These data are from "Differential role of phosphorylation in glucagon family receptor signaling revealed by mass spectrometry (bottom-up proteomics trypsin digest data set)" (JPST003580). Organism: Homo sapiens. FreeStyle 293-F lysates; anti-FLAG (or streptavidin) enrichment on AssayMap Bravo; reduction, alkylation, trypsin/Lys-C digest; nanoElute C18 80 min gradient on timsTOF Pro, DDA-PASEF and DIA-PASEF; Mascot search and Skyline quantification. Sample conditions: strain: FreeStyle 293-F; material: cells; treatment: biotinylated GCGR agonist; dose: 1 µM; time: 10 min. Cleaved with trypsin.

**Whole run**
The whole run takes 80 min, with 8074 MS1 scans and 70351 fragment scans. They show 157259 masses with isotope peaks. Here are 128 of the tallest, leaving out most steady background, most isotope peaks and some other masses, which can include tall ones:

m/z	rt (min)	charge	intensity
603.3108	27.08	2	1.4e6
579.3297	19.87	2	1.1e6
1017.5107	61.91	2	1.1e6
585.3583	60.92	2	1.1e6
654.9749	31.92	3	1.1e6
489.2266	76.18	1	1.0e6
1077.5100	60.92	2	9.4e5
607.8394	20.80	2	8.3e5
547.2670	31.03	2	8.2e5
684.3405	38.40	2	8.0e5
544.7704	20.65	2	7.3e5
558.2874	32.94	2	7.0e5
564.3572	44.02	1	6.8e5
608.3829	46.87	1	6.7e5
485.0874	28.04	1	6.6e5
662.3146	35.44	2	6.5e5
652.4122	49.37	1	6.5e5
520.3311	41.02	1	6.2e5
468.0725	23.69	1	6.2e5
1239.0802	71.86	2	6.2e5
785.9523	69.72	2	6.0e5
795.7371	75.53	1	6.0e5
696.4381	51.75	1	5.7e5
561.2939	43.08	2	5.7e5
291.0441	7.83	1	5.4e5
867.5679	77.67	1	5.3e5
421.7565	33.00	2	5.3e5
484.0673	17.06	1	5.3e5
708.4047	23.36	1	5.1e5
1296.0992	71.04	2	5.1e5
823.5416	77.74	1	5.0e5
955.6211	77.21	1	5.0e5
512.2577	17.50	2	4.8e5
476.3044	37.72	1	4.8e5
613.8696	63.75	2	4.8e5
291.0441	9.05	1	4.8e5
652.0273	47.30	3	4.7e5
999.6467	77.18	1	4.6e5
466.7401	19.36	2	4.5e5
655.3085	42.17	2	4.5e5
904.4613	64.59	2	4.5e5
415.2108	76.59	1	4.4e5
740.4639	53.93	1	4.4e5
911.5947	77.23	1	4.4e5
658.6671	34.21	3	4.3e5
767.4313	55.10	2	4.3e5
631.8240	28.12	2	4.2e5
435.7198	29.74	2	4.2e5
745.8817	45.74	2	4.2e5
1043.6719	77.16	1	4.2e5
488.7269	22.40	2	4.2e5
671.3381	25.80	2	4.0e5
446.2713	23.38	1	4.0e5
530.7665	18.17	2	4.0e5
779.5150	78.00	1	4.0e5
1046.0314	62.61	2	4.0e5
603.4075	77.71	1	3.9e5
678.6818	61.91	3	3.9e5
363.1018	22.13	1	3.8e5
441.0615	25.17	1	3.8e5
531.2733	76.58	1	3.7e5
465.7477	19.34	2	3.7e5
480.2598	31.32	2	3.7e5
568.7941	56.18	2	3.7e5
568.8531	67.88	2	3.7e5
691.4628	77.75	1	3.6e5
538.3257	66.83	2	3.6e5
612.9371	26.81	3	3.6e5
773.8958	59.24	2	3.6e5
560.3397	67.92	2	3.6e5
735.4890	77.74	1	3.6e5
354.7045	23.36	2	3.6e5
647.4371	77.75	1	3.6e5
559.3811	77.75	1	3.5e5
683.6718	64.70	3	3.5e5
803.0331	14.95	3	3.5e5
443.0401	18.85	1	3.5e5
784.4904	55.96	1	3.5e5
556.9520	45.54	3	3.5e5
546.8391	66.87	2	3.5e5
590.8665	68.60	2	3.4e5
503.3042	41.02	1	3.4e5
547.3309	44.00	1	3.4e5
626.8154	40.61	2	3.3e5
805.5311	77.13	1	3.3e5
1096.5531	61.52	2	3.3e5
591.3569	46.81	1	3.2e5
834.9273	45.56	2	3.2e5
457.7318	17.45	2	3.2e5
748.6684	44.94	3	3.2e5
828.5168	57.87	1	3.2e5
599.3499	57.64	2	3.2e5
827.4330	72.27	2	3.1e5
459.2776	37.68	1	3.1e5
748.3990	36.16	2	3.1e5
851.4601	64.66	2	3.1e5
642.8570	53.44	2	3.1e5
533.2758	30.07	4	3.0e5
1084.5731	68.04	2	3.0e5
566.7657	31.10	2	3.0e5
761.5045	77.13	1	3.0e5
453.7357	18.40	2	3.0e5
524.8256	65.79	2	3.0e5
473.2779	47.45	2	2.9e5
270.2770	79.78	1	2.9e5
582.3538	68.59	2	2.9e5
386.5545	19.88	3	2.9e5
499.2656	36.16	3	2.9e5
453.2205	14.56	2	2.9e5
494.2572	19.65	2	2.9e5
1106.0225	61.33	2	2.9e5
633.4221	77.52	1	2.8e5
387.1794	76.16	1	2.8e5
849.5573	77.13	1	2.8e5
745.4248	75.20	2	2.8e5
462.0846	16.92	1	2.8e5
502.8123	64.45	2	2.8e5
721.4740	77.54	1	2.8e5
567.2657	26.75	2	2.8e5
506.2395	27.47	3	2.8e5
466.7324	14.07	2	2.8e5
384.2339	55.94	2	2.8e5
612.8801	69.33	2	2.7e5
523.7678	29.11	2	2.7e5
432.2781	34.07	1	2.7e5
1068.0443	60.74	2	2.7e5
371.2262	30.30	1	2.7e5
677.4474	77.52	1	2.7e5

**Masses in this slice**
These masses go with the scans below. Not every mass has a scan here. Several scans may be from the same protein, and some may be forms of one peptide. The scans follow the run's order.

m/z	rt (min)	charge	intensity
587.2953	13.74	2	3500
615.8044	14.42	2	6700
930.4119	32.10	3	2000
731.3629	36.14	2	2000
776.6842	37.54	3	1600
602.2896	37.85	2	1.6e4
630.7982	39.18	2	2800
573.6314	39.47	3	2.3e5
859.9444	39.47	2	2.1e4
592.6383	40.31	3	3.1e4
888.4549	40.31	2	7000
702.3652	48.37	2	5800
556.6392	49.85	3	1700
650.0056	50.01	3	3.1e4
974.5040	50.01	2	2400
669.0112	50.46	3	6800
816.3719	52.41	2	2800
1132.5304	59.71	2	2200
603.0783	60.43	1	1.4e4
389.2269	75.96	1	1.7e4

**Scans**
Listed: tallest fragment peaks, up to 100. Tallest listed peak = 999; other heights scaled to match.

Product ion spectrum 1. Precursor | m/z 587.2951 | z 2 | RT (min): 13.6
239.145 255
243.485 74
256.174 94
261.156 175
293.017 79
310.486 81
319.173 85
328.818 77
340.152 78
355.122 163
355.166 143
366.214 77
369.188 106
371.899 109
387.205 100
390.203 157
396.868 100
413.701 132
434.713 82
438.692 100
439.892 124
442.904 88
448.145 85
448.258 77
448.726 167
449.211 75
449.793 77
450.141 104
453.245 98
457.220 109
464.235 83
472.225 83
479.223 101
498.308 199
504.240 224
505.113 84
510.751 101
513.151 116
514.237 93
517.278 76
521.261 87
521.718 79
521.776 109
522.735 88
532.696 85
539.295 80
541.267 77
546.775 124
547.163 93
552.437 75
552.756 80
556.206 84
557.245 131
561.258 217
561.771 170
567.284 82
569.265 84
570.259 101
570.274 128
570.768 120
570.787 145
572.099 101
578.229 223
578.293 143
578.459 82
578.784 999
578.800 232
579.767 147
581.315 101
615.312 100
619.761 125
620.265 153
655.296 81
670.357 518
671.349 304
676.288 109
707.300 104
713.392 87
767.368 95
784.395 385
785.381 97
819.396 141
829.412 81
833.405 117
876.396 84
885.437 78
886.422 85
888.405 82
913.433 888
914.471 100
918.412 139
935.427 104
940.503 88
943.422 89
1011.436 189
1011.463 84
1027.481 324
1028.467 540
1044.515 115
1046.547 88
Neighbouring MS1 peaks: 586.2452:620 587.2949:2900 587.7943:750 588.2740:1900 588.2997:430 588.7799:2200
ID: VRIEGDNENK
Reliability: firm
From: RNA-binding protein FXR1 (FXR1, P51114)
Interpreted peaks:
256.17  b2
261.16  y2
390.20  y3
457.22  b8^2+
498.31  b4
504.24  y4
514.24  b9^2+
578.29  precursor-H2O^2+
578.78  precursor-NH3^2+
670.36  b6
676.29  y6
767.37  b7-NH3
784.40  b7
885.44  a8
913.43  b8
918.41  y8
1027.48  b9

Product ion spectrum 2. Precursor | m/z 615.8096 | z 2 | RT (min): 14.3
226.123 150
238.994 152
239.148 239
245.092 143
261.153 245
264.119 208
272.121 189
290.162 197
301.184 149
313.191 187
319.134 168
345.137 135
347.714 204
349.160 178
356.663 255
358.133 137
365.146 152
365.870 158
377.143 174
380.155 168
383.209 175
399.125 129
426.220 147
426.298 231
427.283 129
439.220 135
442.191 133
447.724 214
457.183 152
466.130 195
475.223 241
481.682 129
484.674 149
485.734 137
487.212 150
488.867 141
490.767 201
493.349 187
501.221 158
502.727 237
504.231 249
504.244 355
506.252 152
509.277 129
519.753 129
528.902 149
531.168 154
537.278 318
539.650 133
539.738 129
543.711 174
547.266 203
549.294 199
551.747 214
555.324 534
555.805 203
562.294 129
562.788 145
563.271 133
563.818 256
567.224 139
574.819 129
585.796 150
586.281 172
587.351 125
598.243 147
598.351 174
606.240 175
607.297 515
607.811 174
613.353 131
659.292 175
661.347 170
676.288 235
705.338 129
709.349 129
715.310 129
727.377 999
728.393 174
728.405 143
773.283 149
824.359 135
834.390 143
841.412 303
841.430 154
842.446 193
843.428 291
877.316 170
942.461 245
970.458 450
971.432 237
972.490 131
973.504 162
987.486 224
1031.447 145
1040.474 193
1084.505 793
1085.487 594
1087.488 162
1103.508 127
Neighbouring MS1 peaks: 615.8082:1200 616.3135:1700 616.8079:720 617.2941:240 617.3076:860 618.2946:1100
ID: unidentified

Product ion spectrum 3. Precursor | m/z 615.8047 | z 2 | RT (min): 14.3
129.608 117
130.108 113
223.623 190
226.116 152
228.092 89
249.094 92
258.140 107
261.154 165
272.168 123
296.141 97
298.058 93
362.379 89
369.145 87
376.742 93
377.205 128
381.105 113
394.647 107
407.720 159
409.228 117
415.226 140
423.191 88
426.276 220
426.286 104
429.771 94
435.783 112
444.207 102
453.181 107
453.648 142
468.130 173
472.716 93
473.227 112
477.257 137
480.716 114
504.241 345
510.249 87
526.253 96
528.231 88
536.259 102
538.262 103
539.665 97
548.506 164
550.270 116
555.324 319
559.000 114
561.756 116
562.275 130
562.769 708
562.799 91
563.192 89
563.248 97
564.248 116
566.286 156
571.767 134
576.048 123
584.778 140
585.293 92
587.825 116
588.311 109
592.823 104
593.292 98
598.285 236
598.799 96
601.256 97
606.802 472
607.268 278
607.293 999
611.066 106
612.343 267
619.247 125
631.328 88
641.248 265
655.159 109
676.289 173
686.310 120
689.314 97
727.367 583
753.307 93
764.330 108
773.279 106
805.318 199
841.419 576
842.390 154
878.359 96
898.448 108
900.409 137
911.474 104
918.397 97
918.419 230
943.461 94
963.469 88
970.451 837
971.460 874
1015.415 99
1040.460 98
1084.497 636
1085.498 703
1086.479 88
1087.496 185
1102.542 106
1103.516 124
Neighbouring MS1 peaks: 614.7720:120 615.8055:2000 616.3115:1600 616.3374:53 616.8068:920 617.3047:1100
Relative to scan 1, the neutral mass is about 57.02 Da heavier. Recurring here: scan 1's y2, y4, y6 and y8. Moved by the same mass: scan 1's b4 to 555.32, b6 to 727.37, b7 to 841.42, b8 to 970.45, b9 to 1084.50.
ID: (+57.02)-VRIEGDNENK
Reliability: fair
From: RNA-binding protein FXR1 (FXR1, P51114), if the peptide is right
Interpreted peaks:
261.15  y2
426.29  b3
504.24  y4
555.32  b4
601.26  y5-H2O
606.80  precursor-H2O^2+
607.29  precursor-NH3^2+
612.34  b5
676.29  y6
727.37  b6
805.32  y7
841.42  b7
900.41  y8-H2O
918.42  y8
970.45  b8
971.46  b8 M+1
1084.50  b9
1085.50  b9 M+1

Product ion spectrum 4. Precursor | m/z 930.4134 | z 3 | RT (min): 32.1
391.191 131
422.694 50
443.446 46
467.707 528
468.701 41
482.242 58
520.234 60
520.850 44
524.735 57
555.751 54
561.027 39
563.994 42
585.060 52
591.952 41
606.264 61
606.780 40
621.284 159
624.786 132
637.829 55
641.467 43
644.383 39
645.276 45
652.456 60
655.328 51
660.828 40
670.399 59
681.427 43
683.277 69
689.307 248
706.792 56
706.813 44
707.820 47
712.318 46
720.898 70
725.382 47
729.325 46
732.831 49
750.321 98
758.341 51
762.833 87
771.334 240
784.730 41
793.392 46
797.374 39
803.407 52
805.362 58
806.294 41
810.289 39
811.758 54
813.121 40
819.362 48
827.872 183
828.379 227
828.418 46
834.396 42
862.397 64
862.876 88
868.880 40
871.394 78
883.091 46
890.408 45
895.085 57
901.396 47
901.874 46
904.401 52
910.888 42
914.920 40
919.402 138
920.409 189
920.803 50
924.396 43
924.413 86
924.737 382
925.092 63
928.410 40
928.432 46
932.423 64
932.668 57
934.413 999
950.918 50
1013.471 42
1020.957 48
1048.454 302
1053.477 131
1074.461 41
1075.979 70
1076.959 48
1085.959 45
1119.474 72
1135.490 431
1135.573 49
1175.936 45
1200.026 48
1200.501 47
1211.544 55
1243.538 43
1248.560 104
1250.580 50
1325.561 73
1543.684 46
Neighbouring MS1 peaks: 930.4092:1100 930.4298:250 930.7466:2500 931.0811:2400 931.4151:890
ID: (+57.02)-RGPNYTSGYGTNSELSNPSETESER
Reliability: tentative
From: RNA-binding protein FXR1 (FXR1, P51114), if the peptide is right
Interpreted peaks:
391.19  y3
467.71  y8^2+
482.24  b4
520.23  y4
524.74  y9^2+
555.75  b10^2+
606.26  b11^2+
621.28  y5
624.79  y11^2+
689.31  y12^2+
706.81  b13^2+
729.33  b6-NH3
732.83  y13^2+
750.32  y6
762.83  b14-NH3^2+
771.33  b14^2+
819.36  y7-H2O
827.87  b15^2+
828.38  b15^2+ M+1
862.40  b16-H2O^2+
862.88  b16-NH3^2+
868.88  y16^2+
871.39  b16^2+
890.41  b8
919.40  b17-H2O^2+
924.41  precursor-H2O^3+
924.74  precursor-NH3^3+
928.41  b17^2+
934.41  y8
1048.45  y9
1053.48  b9
1075.98  b20-H2O^2+
1135.49  y10
1200.03  b22^2+
1211.54  b11
1243.54  b23^2+
1248.56  y11
1325.56  b12

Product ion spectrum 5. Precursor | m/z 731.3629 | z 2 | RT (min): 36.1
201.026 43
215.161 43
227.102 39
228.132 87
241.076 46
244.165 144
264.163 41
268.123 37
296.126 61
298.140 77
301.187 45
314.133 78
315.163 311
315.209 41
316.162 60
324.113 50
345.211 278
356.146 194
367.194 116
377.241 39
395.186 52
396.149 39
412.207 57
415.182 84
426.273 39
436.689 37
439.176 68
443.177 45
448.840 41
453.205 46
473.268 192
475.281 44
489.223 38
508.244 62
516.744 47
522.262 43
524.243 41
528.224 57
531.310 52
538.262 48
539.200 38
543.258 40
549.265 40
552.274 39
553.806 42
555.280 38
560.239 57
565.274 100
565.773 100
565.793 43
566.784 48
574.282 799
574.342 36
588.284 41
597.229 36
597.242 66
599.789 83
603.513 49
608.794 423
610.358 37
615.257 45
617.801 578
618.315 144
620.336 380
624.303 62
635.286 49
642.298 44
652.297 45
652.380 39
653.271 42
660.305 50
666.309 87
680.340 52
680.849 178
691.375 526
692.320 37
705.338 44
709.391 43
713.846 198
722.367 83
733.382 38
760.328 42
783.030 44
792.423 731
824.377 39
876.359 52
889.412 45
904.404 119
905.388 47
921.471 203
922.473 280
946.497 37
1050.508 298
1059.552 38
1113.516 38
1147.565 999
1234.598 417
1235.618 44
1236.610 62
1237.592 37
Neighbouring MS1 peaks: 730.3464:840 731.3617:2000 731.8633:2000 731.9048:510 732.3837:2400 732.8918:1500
ID: LNSPEETAFQTPK
Reliability: firm
From: Nucleoporin NDC1 (NDC1, Q9BTX1)
Interpreted peaks:
227.10  int PE
228.13  b2
244.17  y2
298.14  b3-NH3
314.13  int SPE
315.16  b3
345.21  y3
356.15  int PEE
395.19  b4-NH3
443.18  int SPEE
473.27  y4
516.74  y9-H2O^2+
524.24  b5-NH3
565.27  y10-H2O^2+
565.77  y10-NH3^2+
574.28  y10^2+
608.79  y11-H2O^2+
617.80  y11^2+
620.34  y5
652.30  b6-H2O
653.27  b6-NH3
666.31  y12-NH3^2+
691.38  y6
722.37  precursor-H2O^2+
792.42  y7
824.38  b8-H2O
921.47  y8
1050.51  y9
1147.57  y10
1234.60  y11

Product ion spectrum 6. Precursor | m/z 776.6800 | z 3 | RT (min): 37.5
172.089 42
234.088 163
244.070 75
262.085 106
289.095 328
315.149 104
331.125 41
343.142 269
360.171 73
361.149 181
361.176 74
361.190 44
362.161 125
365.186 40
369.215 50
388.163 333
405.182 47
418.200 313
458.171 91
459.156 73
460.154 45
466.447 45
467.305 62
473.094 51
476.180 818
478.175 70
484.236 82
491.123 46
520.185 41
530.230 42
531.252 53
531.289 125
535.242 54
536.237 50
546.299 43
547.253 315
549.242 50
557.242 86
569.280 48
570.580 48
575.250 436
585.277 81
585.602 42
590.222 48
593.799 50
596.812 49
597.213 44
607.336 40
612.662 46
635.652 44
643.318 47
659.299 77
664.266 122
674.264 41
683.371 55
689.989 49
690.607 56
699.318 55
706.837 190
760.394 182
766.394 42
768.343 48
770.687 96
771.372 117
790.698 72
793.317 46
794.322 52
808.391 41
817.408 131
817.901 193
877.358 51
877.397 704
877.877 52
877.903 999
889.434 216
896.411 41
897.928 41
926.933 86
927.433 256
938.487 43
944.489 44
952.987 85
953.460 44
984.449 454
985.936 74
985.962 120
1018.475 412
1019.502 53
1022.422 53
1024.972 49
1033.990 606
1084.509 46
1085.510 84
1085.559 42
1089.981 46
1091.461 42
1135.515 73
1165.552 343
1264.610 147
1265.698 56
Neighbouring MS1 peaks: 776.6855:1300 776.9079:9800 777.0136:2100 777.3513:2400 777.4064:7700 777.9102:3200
ID: C(+57.02)TVDVPEDLREAC(+57.02)ANENAHK
Reliability: good
From: RNA-binding protein FXR1 (FXR1, P51114)
Interpreted peaks:
234.09  a2
262.09  b2
343.14  b3-H2O
361.15  b3
458.17  b4-H2O
476.18  b4
547.25  a5
557.24  b5-H2O
575.25  b5
706.84  y12^2+
770.69  precursor-H2O^3+
877.40  y15^2+
877.90  y15^2+ M+1
926.93  y16^2+
984.45  y17^2+
1024.97  y18-H2O^2+
1033.99  y18^2+
1084.51  y19^2+
1091.46  b19^2+
Looks chimeric with: C(+57.02)QVFEETQIGGER, 2+, precursor 776.85. Ions: b2 289.10, b3 388.16, y5 531.29, y7 760.39, b6 793.32, y8 889.43, y9 1018.48, b8 1022.42, b9 1135.52, y10 1165.55, y11 1264.61

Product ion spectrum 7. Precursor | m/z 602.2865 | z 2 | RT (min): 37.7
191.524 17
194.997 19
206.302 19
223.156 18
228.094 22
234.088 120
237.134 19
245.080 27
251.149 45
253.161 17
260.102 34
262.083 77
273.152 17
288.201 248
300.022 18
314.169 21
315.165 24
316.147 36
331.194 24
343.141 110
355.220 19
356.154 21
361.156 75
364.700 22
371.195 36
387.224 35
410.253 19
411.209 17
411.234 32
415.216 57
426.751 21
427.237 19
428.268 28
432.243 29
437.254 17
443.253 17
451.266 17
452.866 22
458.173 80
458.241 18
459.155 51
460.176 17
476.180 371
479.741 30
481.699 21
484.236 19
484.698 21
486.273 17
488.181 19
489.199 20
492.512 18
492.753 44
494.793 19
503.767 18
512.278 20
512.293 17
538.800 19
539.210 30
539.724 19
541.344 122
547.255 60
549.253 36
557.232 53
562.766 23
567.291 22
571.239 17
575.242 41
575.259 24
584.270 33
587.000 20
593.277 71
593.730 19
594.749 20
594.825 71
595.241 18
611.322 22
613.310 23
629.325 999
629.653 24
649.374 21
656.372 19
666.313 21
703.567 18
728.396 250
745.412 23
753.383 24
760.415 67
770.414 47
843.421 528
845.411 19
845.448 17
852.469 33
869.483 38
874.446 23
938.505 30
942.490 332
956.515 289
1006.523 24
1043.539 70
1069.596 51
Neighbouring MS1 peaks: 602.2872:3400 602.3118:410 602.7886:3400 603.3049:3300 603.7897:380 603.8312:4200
Against scan 6, this peptide measures about 1124.46 Da lighter. The peaks in common include scan 6's b2, b3, b4 and b5. Shifted by that mass, divided by the ion's charge: scan 6's y15^2+ to 315.17 (y5^2+ here), y16^2+ to 364.70 (y6^2+ here).
ID: C(+57.02)TVDVPEDLR
Reliability: firm
From: RNA-binding protein FXR1 (FXR1, P51114)
Interpreted peaks:
234.09  a2
262.08  b2
288.20  y2
314.17  int VDV
315.17  y5^2+
343.14  b3-H2O
361.16  b3
364.70  y6^2+
415.22  int TVDV
458.17  b4-H2O
476.18  b4
547.26  a5
557.23  b5-H2O
575.24  b5
593.28  precursor-H2O^2+
611.32  y5-H2O
629.33  y5
728.40  y6
843.42  y7
942.49  y8
1043.54  y9

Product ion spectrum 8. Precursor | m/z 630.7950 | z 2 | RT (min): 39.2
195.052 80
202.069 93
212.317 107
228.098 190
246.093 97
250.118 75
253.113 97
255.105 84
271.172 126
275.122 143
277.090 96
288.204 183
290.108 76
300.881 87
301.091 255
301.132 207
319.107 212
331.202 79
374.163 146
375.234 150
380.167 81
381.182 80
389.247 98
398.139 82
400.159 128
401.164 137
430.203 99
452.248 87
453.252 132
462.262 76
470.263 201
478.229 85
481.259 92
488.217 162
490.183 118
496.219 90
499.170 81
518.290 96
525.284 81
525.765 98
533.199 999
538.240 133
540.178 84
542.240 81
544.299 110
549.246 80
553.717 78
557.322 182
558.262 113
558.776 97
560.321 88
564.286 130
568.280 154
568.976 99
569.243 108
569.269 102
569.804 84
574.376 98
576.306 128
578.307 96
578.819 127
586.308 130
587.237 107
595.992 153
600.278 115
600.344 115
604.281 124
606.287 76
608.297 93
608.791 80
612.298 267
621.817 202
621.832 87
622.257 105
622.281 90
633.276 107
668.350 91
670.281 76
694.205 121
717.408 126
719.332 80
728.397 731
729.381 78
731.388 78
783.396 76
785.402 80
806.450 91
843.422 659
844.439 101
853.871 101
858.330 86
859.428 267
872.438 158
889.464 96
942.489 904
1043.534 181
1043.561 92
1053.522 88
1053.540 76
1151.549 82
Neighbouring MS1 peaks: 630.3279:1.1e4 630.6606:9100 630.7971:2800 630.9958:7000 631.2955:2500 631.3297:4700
Compared with scan 7, this peptide measures about 57.02 Da heavier. Shared peaks include that scan's y2, y6, y7, y8 and y9. Shifted by that mass: that scan's b2 to 319.11, b4 to 533.20.
ID: (+57.02)-C(+57.02)TVDVPEDLR
Reliability: good
From: RNA-binding protein FXR1 (FXR1, P51114)
Interpreted peaks:
271.17  y2-NH3
288.20  y2
301.09  b2-H2O
319.11  b2
400.16  b3-H2O
533.20  b4
612.30  y5-NH3
622.28  precursor-NH3^2+
728.40  y6
843.42  y7
942.49  y8
1043.53  y9

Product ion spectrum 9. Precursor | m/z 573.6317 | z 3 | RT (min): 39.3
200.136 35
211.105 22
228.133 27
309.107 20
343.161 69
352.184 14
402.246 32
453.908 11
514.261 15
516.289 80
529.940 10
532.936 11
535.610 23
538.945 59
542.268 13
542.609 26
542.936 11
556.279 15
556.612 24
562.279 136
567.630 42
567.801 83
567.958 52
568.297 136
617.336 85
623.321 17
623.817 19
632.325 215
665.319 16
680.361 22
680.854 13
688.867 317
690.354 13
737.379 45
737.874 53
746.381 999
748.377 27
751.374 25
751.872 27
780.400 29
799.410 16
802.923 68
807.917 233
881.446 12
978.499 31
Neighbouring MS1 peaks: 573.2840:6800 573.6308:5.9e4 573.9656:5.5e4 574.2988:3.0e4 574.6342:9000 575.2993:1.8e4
ID: NLDIERPTYTNLNR
Reliability: firm
From: Tubulin alpha-1A chain (TUBA1A, Q71U36) (or a close relative)
Interpreted peaks:
211.11  b2-NH3
228.13  b2
343.16  b3
402.25  y3
514.26  int DIER
516.29  y4
567.63  precursor-H2O^3+
567.80  y9^2+
567.96  precursor-NH3^3+
617.34  y5
623.32  y10-H2O^2+
623.82  y10-NH3^2+
632.33  y10^2+
688.87  y11^2+
737.38  y12-H2O^2+
737.87  y12-NH3^2+
746.38  y12^2+
780.40  y6
802.92  y13^2+
881.45  y7
978.50  y8

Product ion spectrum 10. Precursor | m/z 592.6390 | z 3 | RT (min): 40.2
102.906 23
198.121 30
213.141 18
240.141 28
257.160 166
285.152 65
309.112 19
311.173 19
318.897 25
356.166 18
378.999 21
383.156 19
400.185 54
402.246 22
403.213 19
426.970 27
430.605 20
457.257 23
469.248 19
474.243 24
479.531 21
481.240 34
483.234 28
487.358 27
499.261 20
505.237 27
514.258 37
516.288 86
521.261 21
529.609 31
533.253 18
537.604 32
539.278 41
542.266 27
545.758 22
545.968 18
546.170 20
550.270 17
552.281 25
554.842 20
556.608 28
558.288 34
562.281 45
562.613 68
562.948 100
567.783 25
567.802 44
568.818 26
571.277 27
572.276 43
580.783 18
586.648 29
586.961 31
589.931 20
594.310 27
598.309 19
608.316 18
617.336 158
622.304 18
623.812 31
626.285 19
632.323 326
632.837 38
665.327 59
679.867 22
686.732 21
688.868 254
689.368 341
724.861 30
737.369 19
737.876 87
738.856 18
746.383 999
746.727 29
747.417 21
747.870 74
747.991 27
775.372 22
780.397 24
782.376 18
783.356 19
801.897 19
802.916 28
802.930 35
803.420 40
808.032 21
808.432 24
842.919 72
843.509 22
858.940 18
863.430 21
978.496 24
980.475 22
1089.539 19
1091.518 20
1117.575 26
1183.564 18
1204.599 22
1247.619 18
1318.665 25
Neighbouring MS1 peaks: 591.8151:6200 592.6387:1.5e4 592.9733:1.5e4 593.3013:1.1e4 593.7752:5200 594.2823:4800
Against scan 9, this peptide measures about 57.02 Da heavier. Recurring here: scan 9's y5, y6, y8, y9^2+, y10^2+, y11^2+, y12^2+ and y13^2+. Shifted by that mass: that scan's b2 to 285.15, b3 to 400.19.
ID: (+57.02)-NLDIERPTYTNLNR
Reliability: good
From: Tubulin alpha-1A chain (TUBA1A, Q71U36) (or a close relative)
Interpreted peaks:
257.16  a2
285.15  b2
383.16  b3-NH3
400.19  b3
402.25  y3
481.24  y8-NH3^2+
499.26  y4-NH3
514.26  int DIER
516.29  y4
567.80  y9^2+
571.28  b9-H2O^2+
586.96  precursor-NH3^3+
617.34  y5
622.30  b10-NH3^2+
623.81  y10-NH3^2+
632.32  y10^2+
679.87  y11-H2O^2+
688.87  y11^2+
689.37  y11^2+ M+1
737.37  y12-H2O^2+
737.88  y12-NH3^2+
746.38  y12^2+
780.40  y6
802.93  y13^2+
863.43  y7-H2O
978.50  y8
1117.58  y9-NH3

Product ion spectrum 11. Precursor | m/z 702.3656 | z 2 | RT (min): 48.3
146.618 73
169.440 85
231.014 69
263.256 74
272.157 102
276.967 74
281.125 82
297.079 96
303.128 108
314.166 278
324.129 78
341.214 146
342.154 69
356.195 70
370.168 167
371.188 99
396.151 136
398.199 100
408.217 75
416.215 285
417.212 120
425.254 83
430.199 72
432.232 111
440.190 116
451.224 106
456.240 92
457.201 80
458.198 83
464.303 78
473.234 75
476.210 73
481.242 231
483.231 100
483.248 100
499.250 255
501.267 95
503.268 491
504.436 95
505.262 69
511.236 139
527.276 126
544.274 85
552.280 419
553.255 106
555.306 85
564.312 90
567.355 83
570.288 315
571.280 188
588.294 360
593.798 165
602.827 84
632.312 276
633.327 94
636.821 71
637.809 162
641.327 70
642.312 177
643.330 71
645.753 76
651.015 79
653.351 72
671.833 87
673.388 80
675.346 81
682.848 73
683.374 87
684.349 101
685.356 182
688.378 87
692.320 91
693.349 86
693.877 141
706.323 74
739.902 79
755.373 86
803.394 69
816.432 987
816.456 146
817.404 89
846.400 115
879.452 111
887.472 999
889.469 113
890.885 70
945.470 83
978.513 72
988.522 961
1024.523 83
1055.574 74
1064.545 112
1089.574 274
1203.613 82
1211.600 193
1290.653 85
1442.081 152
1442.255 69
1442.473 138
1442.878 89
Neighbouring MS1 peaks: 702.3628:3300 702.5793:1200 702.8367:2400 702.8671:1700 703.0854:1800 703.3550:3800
ID: LSNTTAIAEAWAR
Reliability: firm
From: Tubulin alpha-1A chain (TUBA1A, Q71U36) (or a close relative)
Interpreted peaks:
303.13  int SNT
398.20  b4-H2O
416.22  b4
432.23  y3
499.25  b5-H2O
503.27  y4
570.29  b6-H2O
571.28  b6-NH3
588.29  b6
593.80  y11-NH3^2+
632.31  y5
636.82  y12-H2O^2+
683.37  b7-H2O
684.35  b7-NH3
693.35  precursor-H2O^2+
816.43  y7
887.47  y8
988.52  y9
1089.57  y10
1203.61  y11
1211.60  b12-H2O
1290.65  y12

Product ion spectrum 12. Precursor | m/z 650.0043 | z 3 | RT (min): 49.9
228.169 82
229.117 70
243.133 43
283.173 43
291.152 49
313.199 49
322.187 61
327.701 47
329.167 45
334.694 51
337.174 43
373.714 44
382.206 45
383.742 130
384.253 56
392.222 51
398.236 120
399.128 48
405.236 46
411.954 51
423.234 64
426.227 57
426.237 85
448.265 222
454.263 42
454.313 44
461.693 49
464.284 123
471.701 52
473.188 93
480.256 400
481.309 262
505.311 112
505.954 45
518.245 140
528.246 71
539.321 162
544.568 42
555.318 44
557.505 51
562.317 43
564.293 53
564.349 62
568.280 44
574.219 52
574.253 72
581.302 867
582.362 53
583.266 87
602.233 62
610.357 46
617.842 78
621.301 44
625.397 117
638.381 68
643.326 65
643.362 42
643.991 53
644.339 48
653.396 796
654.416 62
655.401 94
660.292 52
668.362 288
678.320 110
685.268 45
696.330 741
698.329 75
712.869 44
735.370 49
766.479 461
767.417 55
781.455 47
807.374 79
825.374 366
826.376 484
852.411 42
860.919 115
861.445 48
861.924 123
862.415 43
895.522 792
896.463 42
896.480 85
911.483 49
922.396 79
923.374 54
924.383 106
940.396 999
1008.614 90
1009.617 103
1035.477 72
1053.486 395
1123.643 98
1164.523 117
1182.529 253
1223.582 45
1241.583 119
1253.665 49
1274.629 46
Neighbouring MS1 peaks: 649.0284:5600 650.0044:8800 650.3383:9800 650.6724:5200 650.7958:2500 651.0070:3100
ID: KVPGVTAIELDEDTGTFR
Reliability: firm
From: RNA-binding protein FXR1 (FXR1, P51114)
Interpreted peaks:
228.17  b2
229.12  int LD
243.13  int IE
283.17  b6-NH3^2+
291.15  y5^2+
322.19  y2
383.74  b8^2+
423.23  y3
426.24  int PGVTA
448.27  b9^2+
461.69  y8-H2O^2+
464.28  b5-NH3
473.19  int LDED
480.26  y4
481.31  b5
518.25  y9-H2O^2+
539.32  int PGVTAI
562.32  b11^2+
564.35  b6-H2O
581.30  y5
582.36  b6
617.84  b12-H2O^2+
625.40  a7
643.99  precursor-H2O^3+
644.34  precursor-NH3^3+
653.40  b7
678.32  y6-H2O
696.33  y6
766.48  b8
825.37  y7
852.41  y16-NH3^2+
860.92  y16^2+
895.52  b9
922.40  y8-H2O
923.37  y8-NH3
940.40  y8
1008.61  b10
1009.62  b10 M+1
1035.48  y9-H2O
1053.49  y9
1123.64  b11
1164.52  y10-H2O
1182.53  y10

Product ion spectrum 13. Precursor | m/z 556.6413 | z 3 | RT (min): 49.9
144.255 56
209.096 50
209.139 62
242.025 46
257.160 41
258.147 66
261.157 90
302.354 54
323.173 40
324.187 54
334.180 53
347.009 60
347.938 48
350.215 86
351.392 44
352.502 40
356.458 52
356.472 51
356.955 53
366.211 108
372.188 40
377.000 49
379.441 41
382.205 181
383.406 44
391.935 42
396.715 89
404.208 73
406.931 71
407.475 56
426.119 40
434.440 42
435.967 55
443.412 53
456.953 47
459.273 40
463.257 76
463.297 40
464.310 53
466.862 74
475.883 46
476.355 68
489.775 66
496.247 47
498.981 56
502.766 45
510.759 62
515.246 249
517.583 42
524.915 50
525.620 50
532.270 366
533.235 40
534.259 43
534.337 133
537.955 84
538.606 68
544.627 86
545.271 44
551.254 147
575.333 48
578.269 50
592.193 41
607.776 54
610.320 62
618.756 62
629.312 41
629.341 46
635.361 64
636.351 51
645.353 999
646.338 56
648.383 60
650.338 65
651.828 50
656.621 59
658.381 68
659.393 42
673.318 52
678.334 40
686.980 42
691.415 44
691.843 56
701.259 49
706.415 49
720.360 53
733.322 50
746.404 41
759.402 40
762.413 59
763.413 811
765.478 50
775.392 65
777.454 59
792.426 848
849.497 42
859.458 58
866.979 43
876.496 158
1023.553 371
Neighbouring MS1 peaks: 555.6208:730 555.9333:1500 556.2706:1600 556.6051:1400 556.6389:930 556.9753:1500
ID: IVHIANDLFLQEQK
Reliability: firm
From: Phosphorylase b kinase regulatory subunit alpha, skeletal muscle isoform (PHKA1, P46020)
Interpreted peaks:
257.16  y2-H2O
258.15  y2-NH3
261.16  int LF
350.22  b3
382.21  b7^2+
396.72  y6^2+
404.21  y3
463.30  b4
515.25  y4-NH3
532.27  y4
534.34  b5
645.35  y5
648.38  b6
763.41  b7
775.39  y6-NH3
792.43  y6
859.46  b8-NH3
876.50  b8
1023.55  b9

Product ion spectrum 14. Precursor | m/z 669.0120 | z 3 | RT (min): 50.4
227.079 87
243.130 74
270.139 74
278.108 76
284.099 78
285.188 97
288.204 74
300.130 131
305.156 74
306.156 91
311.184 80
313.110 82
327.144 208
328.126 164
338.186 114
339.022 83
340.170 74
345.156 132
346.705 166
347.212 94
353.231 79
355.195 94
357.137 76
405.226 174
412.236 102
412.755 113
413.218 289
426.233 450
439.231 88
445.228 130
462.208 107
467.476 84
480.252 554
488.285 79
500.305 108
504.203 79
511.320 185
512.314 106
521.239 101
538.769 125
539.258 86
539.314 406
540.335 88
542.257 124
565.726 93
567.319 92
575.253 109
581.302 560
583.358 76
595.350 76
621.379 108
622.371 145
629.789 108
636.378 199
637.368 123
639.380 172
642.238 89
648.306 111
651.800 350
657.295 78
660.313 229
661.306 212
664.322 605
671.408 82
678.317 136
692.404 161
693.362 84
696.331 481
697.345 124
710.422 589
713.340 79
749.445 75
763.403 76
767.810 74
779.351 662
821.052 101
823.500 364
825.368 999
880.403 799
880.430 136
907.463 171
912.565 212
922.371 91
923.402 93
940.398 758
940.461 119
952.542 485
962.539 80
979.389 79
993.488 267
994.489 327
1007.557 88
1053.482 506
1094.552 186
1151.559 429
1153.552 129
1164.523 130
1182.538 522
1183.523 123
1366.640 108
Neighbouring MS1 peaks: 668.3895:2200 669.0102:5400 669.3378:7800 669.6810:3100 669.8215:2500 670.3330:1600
ID: (+57.02)-KVPGVTAIELDEDTGTFR
Reliability: tentative
Competing matches: K(+57.02)VPGVTAIELDEDTGTFR, speculative
The site of the modification is ambiguous.
From: RNA-binding protein FXR1 (FXR1, P51114), if the peptide is right
Interpreted peaks (top candidate):
285.19  b2
305.16  y2-NH3
311.18  b6-H2O^2+
346.71  b7-H2O^2+
355.20  int PGVT
405.23  y3-H2O
426.23  int PGVTA
480.25  y4
539.31  int PGVTAI
581.30  y5
639.38  b6
648.31  y11^2+
678.32  y6-H2O
692.40  b7-H2O
696.33  y6
710.42  b7
823.50  b8
825.37  y7
940.40  y8
952.54  b9
1053.48  y9
1164.52  y10-H2O
1182.54  y10
1366.64  y12

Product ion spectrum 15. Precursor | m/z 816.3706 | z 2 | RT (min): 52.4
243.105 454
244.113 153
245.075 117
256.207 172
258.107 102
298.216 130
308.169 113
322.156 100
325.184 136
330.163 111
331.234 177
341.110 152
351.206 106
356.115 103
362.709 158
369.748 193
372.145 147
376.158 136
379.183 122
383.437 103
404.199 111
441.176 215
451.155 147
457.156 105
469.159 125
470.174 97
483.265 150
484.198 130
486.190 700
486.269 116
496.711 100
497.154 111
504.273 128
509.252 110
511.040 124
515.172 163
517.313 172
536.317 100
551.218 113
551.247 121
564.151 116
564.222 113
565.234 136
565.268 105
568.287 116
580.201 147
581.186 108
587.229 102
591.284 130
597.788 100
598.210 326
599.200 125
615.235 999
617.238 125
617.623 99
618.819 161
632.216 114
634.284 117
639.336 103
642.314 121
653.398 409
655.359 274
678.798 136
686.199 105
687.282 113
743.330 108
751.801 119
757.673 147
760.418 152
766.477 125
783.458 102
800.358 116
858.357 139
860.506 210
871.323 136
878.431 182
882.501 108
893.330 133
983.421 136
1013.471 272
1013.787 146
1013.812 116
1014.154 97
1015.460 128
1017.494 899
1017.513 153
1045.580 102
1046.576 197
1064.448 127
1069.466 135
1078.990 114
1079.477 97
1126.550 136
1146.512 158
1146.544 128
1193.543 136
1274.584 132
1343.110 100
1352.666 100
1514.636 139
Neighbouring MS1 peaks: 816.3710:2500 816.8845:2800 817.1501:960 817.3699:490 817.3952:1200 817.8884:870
ID: (+57.02)-ANDQEPC(+57.02)GWWLAK
Reliability: fair
From: RNA-binding protein FXR1 (FXR1, P51114), if the peptide is right
Interpreted peaks:
243.11  b2
331.23  y3
341.11  b3-NH3
469.16  b4-NH3
486.19  b4
509.25  y8^2+
517.31  y4
565.27  y9-NH3^2+
598.21  b5-NH3
615.24  b5
743.33  y12-H2O^2+
760.42  y6
800.36  int PC(+57.02)GWWL
1017.49  y8
1146.54  y9
1274.58  y10

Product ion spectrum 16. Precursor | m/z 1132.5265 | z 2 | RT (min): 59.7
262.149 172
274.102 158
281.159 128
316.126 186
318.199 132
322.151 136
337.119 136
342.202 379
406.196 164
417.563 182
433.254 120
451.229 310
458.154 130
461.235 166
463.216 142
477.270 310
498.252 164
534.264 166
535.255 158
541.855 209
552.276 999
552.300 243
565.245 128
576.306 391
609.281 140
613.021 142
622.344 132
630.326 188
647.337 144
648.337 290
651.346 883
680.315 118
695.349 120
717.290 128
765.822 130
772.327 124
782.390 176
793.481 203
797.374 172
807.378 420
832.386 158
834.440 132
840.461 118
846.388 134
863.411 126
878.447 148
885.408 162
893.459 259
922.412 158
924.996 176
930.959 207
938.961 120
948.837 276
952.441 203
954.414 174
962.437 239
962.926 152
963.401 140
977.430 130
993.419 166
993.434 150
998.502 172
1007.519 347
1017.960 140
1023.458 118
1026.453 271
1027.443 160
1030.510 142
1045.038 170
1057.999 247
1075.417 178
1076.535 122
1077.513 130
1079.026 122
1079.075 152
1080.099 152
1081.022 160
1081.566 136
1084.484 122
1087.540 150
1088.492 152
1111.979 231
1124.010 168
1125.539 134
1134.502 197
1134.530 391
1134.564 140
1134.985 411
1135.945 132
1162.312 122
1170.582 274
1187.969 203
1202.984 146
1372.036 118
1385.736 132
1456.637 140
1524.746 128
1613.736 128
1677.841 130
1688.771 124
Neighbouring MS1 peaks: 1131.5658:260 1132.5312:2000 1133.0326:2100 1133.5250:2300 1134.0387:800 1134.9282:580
ID: VIEYAAC(+57.02)DATYNEIVTFER
Reliability: firm
From: RNA-binding protein FXR1 (FXR1, P51114)
Interpreted peaks:
342.20  b3
406.20  int IEY
451.23  y3
534.26  y4-H2O
535.26  y4-NH3
552.28  y4
576.31  b5
647.34  b6
651.35  y5
807.38  b7
893.46  y7
922.41  b8
993.43  b9
1007.52  y8
1017.96  y17-NH3^2+
1026.45  y17^2+
1124.01  precursor-NH3^2+
1170.58  y9
1613.74  b14
1688.77  y14

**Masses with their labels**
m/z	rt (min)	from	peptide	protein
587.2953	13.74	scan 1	VRIEGDNENK	FXR1
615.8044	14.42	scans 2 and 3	(+57.02)-VRIEGDNENK (uncertain)	FXR1, if the peptide is right
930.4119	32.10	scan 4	(+57.02)-RGPNYTSGYGTNSELSNPSETESER (only a guess)	FXR1, if the peptide is right
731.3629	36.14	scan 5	LNSPEETAFQTPK	NDC1
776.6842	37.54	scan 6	C(+57.02)TVDVPEDLREAC(+57.02)ANENAHK	FXR1
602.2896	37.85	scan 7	C(+57.02)TVDVPEDLR	FXR1
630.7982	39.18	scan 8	(+57.02)-C(+57.02)TVDVPEDLR	FXR1
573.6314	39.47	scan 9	NLDIERPTYTNLNR	TUBA1A (or a close relative)
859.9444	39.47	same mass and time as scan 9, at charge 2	NLDIERPTYTNLNR	TUBA1A (or a close relative)
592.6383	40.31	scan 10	(+57.02)-NLDIERPTYTNLNR	TUBA1A (or a close relative)
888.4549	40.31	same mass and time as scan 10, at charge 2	(+57.02)-NLDIERPTYTNLNR	TUBA1A (or a close relative)
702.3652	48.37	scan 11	LSNTTAIAEAWAR	TUBA1A (or a close relative)
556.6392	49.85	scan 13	IVHIANDLFLQEQK	PHKA1
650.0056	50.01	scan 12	KVPGVTAIELDEDTGTFR	FXR1
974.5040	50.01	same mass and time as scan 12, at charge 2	KVPGVTAIELDEDTGTFR	FXR1
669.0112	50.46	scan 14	(+57.02)-KVPGVTAIELDEDTGTFR (only a guess)	FXR1, if the peptide is right
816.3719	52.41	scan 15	(+57.02)-ANDQEPC(+57.02)GWWLAK (uncertain)	FXR1, if the peptide is right
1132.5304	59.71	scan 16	VIEYAAC(+57.02)DATYNEIVTFER	FXR1
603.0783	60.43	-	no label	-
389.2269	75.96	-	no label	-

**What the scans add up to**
- Scans 1, 6, 7, 8, 12 and 16: 5 peptides of RNA-binding protein FXR1 (FXR1, P51114). These scans cover residues 93-111, 129-148, 246-263 and 316-325 of its 621 residues. Scans 3, 4, 14 and 15 may belong here too.
- Scans 9, 10 and 11: 2 peptides of Tubulin alpha-1A chain (TUBA1A, Q71U36). These scans cover residues 216-229 and 378-390 of its 451 residues. Each could also come from a close relative.